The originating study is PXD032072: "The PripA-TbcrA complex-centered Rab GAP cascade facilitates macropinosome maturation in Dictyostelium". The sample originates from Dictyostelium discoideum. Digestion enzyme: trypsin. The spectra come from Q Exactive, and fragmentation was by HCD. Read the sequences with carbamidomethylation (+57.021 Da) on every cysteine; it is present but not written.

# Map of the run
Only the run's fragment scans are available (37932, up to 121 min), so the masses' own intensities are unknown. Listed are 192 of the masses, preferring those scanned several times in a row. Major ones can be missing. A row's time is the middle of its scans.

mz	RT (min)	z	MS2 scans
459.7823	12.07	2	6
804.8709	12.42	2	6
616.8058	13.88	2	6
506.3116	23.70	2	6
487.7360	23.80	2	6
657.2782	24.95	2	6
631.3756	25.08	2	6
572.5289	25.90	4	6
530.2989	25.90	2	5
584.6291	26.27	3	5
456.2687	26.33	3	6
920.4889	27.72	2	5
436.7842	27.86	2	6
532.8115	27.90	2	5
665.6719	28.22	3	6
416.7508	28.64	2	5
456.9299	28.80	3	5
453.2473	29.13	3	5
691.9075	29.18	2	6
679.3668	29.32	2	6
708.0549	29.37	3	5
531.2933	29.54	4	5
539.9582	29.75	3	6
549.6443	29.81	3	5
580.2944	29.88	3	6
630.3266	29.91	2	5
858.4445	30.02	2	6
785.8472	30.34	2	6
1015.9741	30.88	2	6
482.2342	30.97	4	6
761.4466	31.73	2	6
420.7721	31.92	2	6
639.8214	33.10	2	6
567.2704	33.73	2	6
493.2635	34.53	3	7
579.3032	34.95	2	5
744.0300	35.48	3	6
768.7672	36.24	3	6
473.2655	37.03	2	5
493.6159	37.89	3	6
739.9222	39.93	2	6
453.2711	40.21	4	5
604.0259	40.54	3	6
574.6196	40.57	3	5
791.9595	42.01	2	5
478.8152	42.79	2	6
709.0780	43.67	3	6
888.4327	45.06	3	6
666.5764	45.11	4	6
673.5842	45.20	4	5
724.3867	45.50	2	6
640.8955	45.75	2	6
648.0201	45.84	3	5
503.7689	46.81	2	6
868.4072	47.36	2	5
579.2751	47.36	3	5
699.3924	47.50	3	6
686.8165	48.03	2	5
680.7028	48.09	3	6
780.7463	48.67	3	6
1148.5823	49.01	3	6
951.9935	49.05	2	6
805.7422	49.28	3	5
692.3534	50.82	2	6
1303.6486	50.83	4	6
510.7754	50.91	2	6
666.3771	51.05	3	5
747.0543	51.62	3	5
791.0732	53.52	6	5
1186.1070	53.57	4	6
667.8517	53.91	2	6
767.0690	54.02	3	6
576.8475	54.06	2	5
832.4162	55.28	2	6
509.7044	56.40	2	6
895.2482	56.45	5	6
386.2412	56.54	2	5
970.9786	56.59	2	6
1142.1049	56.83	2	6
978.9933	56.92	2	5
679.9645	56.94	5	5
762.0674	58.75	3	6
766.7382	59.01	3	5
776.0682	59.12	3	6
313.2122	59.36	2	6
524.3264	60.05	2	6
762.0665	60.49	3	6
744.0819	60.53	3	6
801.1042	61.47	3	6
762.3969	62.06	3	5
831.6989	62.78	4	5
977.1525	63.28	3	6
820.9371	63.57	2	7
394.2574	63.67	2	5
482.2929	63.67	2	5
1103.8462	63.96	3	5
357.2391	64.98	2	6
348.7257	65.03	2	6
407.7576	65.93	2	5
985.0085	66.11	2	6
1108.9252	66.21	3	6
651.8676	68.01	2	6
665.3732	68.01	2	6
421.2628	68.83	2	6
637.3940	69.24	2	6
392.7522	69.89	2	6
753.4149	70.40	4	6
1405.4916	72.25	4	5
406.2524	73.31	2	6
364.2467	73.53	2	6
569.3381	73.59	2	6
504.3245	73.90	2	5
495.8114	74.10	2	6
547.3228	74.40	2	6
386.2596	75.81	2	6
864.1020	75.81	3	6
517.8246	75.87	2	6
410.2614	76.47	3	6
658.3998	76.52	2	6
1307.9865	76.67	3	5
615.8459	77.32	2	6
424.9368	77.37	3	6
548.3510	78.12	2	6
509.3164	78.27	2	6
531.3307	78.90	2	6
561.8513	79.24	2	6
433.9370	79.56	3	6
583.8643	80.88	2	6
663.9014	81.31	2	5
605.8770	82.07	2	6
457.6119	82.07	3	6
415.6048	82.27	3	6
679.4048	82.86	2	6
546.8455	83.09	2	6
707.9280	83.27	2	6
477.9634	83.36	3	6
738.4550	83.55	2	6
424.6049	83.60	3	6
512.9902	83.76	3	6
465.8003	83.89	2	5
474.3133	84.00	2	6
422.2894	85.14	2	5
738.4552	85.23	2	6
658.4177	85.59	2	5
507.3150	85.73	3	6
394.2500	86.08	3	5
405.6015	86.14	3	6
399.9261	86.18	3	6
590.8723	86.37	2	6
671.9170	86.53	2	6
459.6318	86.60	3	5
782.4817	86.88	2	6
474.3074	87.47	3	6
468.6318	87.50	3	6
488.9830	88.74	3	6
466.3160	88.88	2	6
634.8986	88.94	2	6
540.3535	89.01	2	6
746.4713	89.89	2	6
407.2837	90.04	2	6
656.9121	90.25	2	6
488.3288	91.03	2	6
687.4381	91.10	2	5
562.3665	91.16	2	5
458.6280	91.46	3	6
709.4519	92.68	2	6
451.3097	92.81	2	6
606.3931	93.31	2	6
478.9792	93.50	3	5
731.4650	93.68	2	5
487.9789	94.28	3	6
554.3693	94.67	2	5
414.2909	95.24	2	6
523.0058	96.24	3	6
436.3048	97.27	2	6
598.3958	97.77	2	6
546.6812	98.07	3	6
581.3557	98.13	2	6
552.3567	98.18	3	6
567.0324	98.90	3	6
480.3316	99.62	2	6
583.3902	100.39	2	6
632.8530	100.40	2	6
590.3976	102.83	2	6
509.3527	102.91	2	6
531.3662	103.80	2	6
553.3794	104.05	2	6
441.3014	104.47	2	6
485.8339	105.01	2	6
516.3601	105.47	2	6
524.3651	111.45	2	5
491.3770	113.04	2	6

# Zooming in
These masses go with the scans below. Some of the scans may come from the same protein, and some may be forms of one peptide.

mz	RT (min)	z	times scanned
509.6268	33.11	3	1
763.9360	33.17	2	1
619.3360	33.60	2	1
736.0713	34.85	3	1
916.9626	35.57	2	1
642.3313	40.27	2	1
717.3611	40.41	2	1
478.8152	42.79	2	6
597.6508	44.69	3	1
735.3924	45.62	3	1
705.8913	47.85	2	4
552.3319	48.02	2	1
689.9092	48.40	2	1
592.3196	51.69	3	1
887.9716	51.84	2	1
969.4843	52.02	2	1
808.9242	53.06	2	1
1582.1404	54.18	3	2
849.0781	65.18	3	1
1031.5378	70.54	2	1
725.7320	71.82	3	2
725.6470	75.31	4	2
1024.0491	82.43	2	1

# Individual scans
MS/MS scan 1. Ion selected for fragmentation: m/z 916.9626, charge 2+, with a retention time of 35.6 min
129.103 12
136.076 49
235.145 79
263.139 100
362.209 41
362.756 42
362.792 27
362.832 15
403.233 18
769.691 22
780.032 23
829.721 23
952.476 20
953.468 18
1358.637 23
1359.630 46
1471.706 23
Proposed sequence: YVVLDYQYKEEGAQK, probability 90%
Assignments: 129.103 is y1-H2O, 136.076 is immonium Y, 235.145 is a2, 263.139 is b2, 362.209 is b3, 403.233 is y4, 952.476 is y8, 1358.637 is y11, 1471.706 is y12

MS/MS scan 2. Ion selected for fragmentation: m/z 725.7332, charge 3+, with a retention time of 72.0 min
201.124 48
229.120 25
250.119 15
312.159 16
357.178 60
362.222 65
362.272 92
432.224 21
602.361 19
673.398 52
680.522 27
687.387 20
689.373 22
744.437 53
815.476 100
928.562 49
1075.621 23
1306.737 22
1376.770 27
Proposed sequence: VEQLDTIATEFIAAAAEVRK, probability 90%
Assignments: 201.124 is a2, 229.120 is b2, 357.178 is b3, 602.361 is y5, 673.398 is y6, 744.437 is y7, 815.476 is y8, 928.562 is y9, 1075.621 is y10, 1376.770 is y13

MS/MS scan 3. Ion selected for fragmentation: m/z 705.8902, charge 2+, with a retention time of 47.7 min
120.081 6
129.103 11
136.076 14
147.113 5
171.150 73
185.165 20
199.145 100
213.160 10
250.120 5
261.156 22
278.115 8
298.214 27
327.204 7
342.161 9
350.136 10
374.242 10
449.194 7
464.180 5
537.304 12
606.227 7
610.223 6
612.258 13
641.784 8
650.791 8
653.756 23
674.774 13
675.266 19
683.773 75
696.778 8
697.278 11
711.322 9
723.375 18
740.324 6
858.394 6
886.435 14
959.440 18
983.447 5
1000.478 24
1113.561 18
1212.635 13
Proposed sequence: VVVINYGEYINK, probability 99%
Assignments: 129.103 is y1-H2O, 136.076 is immonium Y, 147.113 is y1, 171.150 is a2, 185.165 is int. VI-CO, 199.145 is b2, 213.160 is int. VI, 250.120 is int. NY-CO, 261.156 is y2, 278.115 is int. NY, 298.214 is b3, 327.204 is int. VIN, 350.136 is int. YGE, 374.242 is y3, 464.180 is int. NYGE, 537.304 is y4, 723.375 is y6, 886.435 is y7, 983.447 is y8-NH3, 1000.478 is y8, 1113.561 is y9, 1212.635 is y10

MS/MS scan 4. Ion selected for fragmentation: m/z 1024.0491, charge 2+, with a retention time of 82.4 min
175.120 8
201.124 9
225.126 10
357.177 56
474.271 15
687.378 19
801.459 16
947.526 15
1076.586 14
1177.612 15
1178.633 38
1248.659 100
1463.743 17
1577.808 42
Relative to scan 2, the neutral mass is about 128.09 Da lighter. Recurring here: that scan's b3. Moved by the same mass: scan 2's y5 to 474.271 (y4 here), y8 to 687.378 (y7 here), y10 to 947.526 (y9 here), y13 to 1248.659 (y12 here).
Proposed sequence: VEQLDTIATEFIAAAAEVR, probability 99%
Assignments: 175.120 is y1, 201.124 is a2, 357.177 is b3, 474.271 is y4, 687.378 is y7, 947.526 is y9, 1076.586 is y10, 1177.612 is y11, 1248.659 is y12, 1577.808 is y15

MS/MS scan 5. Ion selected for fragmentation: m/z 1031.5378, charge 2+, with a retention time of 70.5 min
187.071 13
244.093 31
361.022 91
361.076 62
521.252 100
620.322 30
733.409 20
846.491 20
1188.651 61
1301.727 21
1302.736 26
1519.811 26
Proposed sequence: DAGLSTSEINEVILVGGMTR, probability 90%
Assignments: 187.071 is b2, 244.093 is b3, 521.252 is y5, 620.322 is y6, 733.409 is y7, 846.491 is y8, 1188.651 is y11, 1301.727 is y12, 1302.736 is y12 isotope

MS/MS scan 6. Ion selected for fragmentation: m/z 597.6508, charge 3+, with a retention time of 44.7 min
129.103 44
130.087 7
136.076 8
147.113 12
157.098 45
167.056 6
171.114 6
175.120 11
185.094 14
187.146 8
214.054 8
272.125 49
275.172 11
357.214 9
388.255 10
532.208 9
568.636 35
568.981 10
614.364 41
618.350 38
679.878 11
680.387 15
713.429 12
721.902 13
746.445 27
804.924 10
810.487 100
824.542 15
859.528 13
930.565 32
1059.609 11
Proposed sequence: SPTM[+15.9949]ADIEALKTEIGAK, probability 99%
Assignments: 129.103 is y1-H2O, 130.087 is y1-NH3, 147.113 is y1, 157.098 is a2, 185.094 is b2, 275.172 is y3, 388.255 is y4, 532.208 is int. PTM[+15.9949]AD, 568.636 is y16+++, 618.350 is y6, 679.878 is y13++, 746.445 is y7, 859.528 is y8, 930.565 is y9, 1059.609 is y10

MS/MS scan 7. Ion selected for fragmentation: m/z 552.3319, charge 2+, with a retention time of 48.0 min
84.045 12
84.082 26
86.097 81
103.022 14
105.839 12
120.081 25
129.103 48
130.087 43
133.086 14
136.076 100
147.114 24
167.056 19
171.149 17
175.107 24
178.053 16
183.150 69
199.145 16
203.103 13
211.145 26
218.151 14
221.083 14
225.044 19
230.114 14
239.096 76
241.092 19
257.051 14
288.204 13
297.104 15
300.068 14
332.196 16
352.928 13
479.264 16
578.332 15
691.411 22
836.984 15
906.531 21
Proposed sequence: TTPLLVFANK, probability 95%
Assignments: 84.082 is immonium K-NH3, 86.097 is immonium L/I, 120.081 is immonium F, 129.103 is y1-H2O, 130.087 is y1-NH3, 147.114 is y1, 175.107 is a2, 203.103 is b2, 332.196 is y3, 479.264 is y4, 578.332 is y5, 691.411 is y6

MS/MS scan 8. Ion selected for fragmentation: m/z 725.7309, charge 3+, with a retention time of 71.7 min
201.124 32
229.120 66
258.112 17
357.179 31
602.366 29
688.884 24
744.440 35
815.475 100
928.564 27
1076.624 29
The same precursor as scan 2 and at about the same time. Shared peaks include that scan's b2, b3, y5, y7, y8 and y9.
Proposed sequence: VEQLDTIATEFIAAAAEVRK, probability 90%
Assignments: 201.124 is a2, 229.120 is b2, 258.112 is int. EQ, 357.179 is b3, 602.366 is y5, 688.884 is y13++, 744.440 is y7, 815.475 is y8, 928.564 is y9

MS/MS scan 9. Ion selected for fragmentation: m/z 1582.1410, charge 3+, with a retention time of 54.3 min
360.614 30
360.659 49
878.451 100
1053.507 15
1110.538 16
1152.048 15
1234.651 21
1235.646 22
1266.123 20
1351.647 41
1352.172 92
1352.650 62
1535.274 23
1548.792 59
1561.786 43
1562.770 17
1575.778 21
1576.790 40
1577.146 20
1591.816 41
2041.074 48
Proposed sequence: no reliable match

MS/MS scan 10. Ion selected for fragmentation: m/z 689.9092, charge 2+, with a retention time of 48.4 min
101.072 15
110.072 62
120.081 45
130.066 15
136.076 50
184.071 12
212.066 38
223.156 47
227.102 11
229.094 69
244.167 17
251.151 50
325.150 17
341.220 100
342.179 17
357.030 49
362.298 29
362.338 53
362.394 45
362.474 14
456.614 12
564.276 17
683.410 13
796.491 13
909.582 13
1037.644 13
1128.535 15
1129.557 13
Proposed sequence: NNIQLILGTAPPK, probability 99%
Assignments: 101.072 is immonium Q, 212.066 is b2-NH3, 229.094 is b2, 244.167 is y2, 325.150 is b3-NH3, 341.220 is y3, 342.179 is b3, 683.410 is y7, 796.491 is y8, 909.582 is y9, 1037.644 is y10

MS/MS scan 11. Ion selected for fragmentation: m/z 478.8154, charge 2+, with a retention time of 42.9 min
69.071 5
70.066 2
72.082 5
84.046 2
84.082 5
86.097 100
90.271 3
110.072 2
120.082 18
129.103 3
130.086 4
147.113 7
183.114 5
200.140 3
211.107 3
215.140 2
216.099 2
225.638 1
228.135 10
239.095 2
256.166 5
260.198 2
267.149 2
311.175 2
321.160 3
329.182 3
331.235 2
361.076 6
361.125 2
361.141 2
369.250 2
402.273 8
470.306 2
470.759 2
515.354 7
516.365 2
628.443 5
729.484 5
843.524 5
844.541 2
Proposed sequence: INTLIAAIK, probability 99%
Assignments: 84.082 is immonium K-NH3, 86.097 is immonium L/I, 129.103 is y1-H2O, 130.086 is y1-NH3, 147.113 is y1, 200.140 is a2, 211.107 is b2-NH3, 215.140 is int. TL, 216.099 is int. NT, 228.135 is b2, 256.166 is int. IAA, 260.198 is y2, 311.175 is b3-H2O, 329.182 is b3, 331.235 is y3, 369.250 is int. LIAA, 402.273 is y4, 470.306 is precursor-NH3++, 515.354 is y5, 628.443 is y6, 729.484 is y7, 843.524 is y8

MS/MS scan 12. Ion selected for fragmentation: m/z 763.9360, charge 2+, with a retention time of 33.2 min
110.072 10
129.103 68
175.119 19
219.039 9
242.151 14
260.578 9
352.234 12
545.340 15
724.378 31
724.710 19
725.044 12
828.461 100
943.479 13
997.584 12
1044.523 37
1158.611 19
Proposed sequence: KLQITDPADELKR, probability 90%
Assignments: 175.119 is y1, 242.151 is int. LQ, 352.234 is b3-H2O, 545.340 is y4, 828.461 is y7, 943.479 is y8, 1044.523 is y9

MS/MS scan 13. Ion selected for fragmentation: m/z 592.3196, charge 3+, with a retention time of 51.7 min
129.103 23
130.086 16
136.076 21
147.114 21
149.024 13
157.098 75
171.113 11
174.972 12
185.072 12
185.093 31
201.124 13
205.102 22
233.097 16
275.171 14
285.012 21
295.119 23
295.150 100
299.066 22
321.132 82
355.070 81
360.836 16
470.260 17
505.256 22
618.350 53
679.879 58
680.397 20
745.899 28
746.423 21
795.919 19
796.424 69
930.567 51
Relative to scan 6, the neutral mass is about 15.99 Da lighter. The peaks in common include scan 6's b2, y1, y3, y6, y9 and y13++.
Proposed sequence: SPTMADIEALKTEIGAK, probability 90%
Assignments: 129.103 is y1-H2O, 130.086 is y1-NH3, 147.114 is y1, 157.098 is a2, 185.093 is b2, 201.124 is y2-NH3, 275.171 is y3, 618.350 is y6, 679.879 is y13++, 795.919 is y15++, 930.567 is y9

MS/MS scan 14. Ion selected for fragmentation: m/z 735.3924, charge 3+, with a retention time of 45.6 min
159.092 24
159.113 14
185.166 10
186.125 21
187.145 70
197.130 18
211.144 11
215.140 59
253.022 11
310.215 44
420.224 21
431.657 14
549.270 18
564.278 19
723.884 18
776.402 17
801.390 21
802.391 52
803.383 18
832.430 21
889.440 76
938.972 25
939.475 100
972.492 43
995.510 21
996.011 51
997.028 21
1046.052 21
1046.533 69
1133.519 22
Proposed sequence: LTLVDSEGKKEDINIESWK, probability 90%
Assignments: 159.092 is immonium W, 186.125 is int. GK, 187.145 is a2, 197.130 is b2-H2O, 215.140 is b2, 310.215 is b3-H2O, 420.224 is y3, 549.270 is y4, 723.884 is y12++, 776.402 is y6, 889.440 is y15++, 938.972 is y16++, 995.510 is y17++, 1046.052 is y18++

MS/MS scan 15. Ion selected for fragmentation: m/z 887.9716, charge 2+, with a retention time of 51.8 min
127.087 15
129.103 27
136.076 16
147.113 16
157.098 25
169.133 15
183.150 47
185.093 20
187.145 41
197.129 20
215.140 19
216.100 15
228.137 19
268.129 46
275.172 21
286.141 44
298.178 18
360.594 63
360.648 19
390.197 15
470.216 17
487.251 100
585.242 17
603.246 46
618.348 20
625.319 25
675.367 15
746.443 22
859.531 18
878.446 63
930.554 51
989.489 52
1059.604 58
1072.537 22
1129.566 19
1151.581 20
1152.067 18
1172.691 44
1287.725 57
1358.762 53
Same neutral mass as scan 13, in a different charge state and at about the same time. The peaks in common include scan 13's b2, y1, y3, y6 and y9.
Proposed sequence: SPTMADIEALKTEIGAK, probability 99%
Assignments: 129.103 is y1-H2O, 147.113 is y1, 157.098 is a2, 185.093 is b2, 268.129 is b3-H2O, 275.172 is y3, 286.141 is b3, 585.242 is b6-H2O, 603.246 is b6, 618.348 is y6, 746.443 is y7, 859.531 is y8, 930.554 is y9, 1059.604 is y10, 1172.691 is y11, 1287.725 is y12, 1358.762 is y13

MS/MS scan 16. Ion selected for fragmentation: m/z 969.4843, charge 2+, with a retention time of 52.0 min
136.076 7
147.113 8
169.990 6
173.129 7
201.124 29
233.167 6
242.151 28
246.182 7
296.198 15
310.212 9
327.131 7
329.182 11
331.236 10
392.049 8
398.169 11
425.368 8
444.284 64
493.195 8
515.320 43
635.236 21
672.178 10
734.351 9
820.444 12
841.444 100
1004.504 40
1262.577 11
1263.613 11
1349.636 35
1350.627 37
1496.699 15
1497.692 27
Proposed sequence: LSLQFSEEYPNDAPTVK, probability 99%
Assignments: 136.076 is immonium Y, 147.113 is y1, 173.129 is a2, 201.124 is b2, 242.151 is int. LQ, 246.182 is y2, 296.198 is b3-H2O, 327.131 is int. PND, 329.182 is int. SLQ, 398.169 is int. PNDA, 444.284 is y4, 493.195 is int. FSEE, 515.320 is y5, 841.444 is y8, 1004.504 is y9, 1349.636 is y12, 1496.699 is y13

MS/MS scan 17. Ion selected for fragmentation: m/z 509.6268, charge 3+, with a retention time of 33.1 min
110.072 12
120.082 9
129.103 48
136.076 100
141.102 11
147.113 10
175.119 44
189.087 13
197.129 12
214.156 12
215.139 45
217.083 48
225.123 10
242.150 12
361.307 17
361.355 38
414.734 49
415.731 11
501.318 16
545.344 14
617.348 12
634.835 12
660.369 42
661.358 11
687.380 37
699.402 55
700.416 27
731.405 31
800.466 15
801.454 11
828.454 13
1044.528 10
The same neutral mass as scan 12, in a different charge state and at about the same time. The peaks in common include that scan's y1, y4, y7 and y9.
Proposed sequence: KLQITDPADELKR, probability 99%
Assignments: 175.119 is y1, 414.734 is y7++, 545.344 is y4, 634.835 is y11-NH3++, 660.369 is y5, 699.402 is b6, 731.405 is y6, 828.454 is y7, 1044.528 is y9

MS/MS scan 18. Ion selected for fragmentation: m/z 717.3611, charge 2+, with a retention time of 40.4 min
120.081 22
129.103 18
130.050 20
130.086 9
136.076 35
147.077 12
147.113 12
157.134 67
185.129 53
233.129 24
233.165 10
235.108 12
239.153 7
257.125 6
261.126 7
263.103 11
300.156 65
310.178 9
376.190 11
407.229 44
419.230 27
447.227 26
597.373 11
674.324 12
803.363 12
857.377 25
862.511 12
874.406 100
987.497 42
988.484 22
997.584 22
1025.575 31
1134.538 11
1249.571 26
Proposed sequence: EIGFQNKSYGYK, probability 70%
Assignments: 120.081 is immonium F, 129.103 is y1-H2O, 130.086 is y1-NH3, 136.076 is immonium Y, 147.113 is y1, 300.156 is b3, 310.178 is y2, 419.230 is a4, 447.227 is b4, 987.497 is y8

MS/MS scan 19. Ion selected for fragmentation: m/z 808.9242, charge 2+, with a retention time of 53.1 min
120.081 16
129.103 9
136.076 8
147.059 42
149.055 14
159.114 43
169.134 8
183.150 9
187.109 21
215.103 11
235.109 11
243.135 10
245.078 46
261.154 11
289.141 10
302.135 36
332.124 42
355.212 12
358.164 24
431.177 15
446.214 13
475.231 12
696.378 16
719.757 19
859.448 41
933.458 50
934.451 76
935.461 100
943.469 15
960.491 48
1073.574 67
Proposed sequence: SVDELLTYINNHAK, probability 99%
Assignments: 129.103 is y1-H2O, 136.076 is immonium Y, 159.114 is a2, 187.109 is b2, 302.135 is b3, 355.212 is y3, 358.164 is int. DEL, 431.177 is b4, 696.378 is y6, 859.448 is y7, 943.469 is y8-NH3, 960.491 is y8, 1073.574 is y9

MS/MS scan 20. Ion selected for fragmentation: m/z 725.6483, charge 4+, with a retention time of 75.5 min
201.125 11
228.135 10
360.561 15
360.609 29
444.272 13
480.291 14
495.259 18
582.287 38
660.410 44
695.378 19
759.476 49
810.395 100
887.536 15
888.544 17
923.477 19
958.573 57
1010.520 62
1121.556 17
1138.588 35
Proposed sequence: unidentified

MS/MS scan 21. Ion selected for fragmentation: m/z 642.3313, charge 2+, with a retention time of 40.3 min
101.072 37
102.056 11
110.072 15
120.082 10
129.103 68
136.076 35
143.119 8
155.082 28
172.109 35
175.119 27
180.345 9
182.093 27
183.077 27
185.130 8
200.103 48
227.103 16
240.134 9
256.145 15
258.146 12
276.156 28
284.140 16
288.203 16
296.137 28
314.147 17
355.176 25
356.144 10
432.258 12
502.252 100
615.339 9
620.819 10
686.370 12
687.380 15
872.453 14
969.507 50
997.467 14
Proposed sequence: QANPWALPEEK selected as M+1, probability 99%
Assignments: 101.072 is a1, 102.056 is immonium E, 129.103 is y1-H2O, 172.109 is a2, 182.093 is b2-H2O, 183.077 is b2-NH3, 185.130 is int. AL, 200.103 is b2, 227.103 is int. PE, 256.145 is int. PW-CO, 258.146 is y2-H2O, 276.156 is y2, 284.140 is int. PW, 296.137 is b3-H2O, 314.147 is b3, 355.176 is int. PWA, 356.144 is int. PEE, 502.252 is y4, 615.339 is y5, 686.370 is y6, 872.453 is y7, 969.507 is y8

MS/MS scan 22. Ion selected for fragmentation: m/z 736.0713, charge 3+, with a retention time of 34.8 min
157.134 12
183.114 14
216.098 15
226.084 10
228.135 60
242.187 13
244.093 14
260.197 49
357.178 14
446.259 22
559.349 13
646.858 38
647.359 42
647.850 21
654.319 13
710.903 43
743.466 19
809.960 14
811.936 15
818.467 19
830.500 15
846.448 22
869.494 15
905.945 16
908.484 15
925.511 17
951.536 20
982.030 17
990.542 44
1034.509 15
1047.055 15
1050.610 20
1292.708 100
Proposed sequence: INENTTIKPNNHSALLGEIK, probability 99%
Assignments: 216.098 is int. NT, 226.084 is int. NE-H2O, 228.135 is b2, 242.187 is y2-H2O, 244.093 is int. NE, 260.197 is y2, 357.178 is b3, 446.259 is y4, 559.349 is y5, 646.858 is y12++, 647.359 is y12++ isotope, 710.903 is y13++, 743.466 is y7, 830.500 is y8, 925.511 is y17++, 1047.055 is y19++, 1292.708 is y12

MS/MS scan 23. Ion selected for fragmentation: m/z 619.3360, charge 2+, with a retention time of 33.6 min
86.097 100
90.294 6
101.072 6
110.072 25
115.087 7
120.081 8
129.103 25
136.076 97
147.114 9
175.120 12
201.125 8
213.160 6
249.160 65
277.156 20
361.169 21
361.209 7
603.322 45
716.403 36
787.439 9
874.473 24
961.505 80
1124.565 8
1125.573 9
Proposed sequence: IYSSAISLNNR, probability 99%
Assignments: 86.097 is immonium L/I, 136.076 is immonium Y, 175.120 is y1, 201.125 is int. IS, 249.160 is a2, 277.156 is b2, 603.322 is y5, 716.403 is y6, 787.439 is y7, 874.473 is y8, 961.505 is y9, 1124.565 is y10, 1125.573 is y10 isotope

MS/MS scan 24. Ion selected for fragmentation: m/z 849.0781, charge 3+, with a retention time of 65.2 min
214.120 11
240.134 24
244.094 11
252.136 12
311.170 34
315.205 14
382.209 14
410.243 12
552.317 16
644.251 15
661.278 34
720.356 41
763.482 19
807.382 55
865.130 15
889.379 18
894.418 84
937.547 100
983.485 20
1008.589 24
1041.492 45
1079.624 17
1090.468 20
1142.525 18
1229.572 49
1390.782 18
Proposed sequence: SSSADNVIDNSLISTFSSATDQASK, probability 90%
Assignments: 214.120 is int. NV, 244.094 is b3-H2O, 644.251 is b7-NH3, 661.278 is b7, 720.356 is y7, 807.382 is y8, 889.379 is b9, 894.418 is y9, 983.485 is y19-H2O++, 1041.492 is y10, 1090.468 is b11, 1142.525 is y11, 1229.572 is y12

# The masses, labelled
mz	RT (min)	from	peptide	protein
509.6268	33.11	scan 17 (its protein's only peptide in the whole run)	KLQITDPADELKR	Calcium-binding protein (Q54NH0) (rests on one peptide)
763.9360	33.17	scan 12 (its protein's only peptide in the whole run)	KLQITDPADELKR	Calcium-binding protein (Q54NH0) (rests on one peptide)
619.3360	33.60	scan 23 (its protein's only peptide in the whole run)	IYSSAISLNNR	mrpl17 (rests on one peptide)
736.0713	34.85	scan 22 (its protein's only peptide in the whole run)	INENTTIKPNNHSALLGEIK	abnA (rests on one peptide)
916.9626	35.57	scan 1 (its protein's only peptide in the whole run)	YVVLDYQYKEEGAQK	cofA (rests on one peptide)
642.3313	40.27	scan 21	QANPWALPEEK selected as M+1	tmco1
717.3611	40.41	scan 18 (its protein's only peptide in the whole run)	EIGFQNKSYGYK (uncertain)	Uncharacterized protein (Q54Y91), if the peptide is right (rests on one peptide)
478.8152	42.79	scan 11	INTLIAAIK	rpl14
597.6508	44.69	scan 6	SPTM[+15.9949]ADIEALKTEIGAK	mlcE
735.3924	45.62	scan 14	LTLVDSEGKKEDINIESWK	sep15
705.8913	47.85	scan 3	VVVINYGEYINK	rpl14
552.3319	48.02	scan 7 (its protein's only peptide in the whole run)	TTPLLVFANK	arl1 (rests on one peptide)
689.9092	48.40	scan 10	NNIQLILGTAPPK	tmco1
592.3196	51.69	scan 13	SPTMADIEALKTEIGAK	mlcE
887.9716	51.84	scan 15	SPTMADIEALKTEIGAK	mlcE
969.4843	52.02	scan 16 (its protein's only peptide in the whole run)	LSLQFSEEYPNDAPTVK	ubc2 (rests on one peptide)
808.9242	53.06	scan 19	SVDELLTYINNHAK	pdi1
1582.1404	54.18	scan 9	unassigned	-
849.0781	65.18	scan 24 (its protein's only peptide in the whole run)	SSSADNVIDNSLISTFSSATDQASK	DDB_G0274833 (rests on one peptide)
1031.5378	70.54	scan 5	DAGLSTSEINEVILVGGMTR	mhsp70
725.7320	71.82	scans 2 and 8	VEQLDTIATEFIAAAAEVRK	pdi1
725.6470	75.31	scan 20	unassigned	-
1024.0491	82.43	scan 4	VEQLDTIATEFIAAAAEVR	pdi1

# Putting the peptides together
- Scans 2, 4, 8 and 19: 3 peptides of Protein disulfide-isomerase 1 (pdi1, Q86IA3). These scans cover residues 119-132 and 269-288 of its 363 residues.
- Scans 3 and 11: 2 peptides of Large ribosomal subunit protein eL14 (rpl14, Q54Z09). These scans cover residues 14-25 and 72-80 of its 157 residues.
- Scans 10 and 21: 2 peptides of Calcium load-activated calcium channel homolog (tmco1, Q54TU8). These scans cover residues 158-170 and 173-183 of its 186 residues.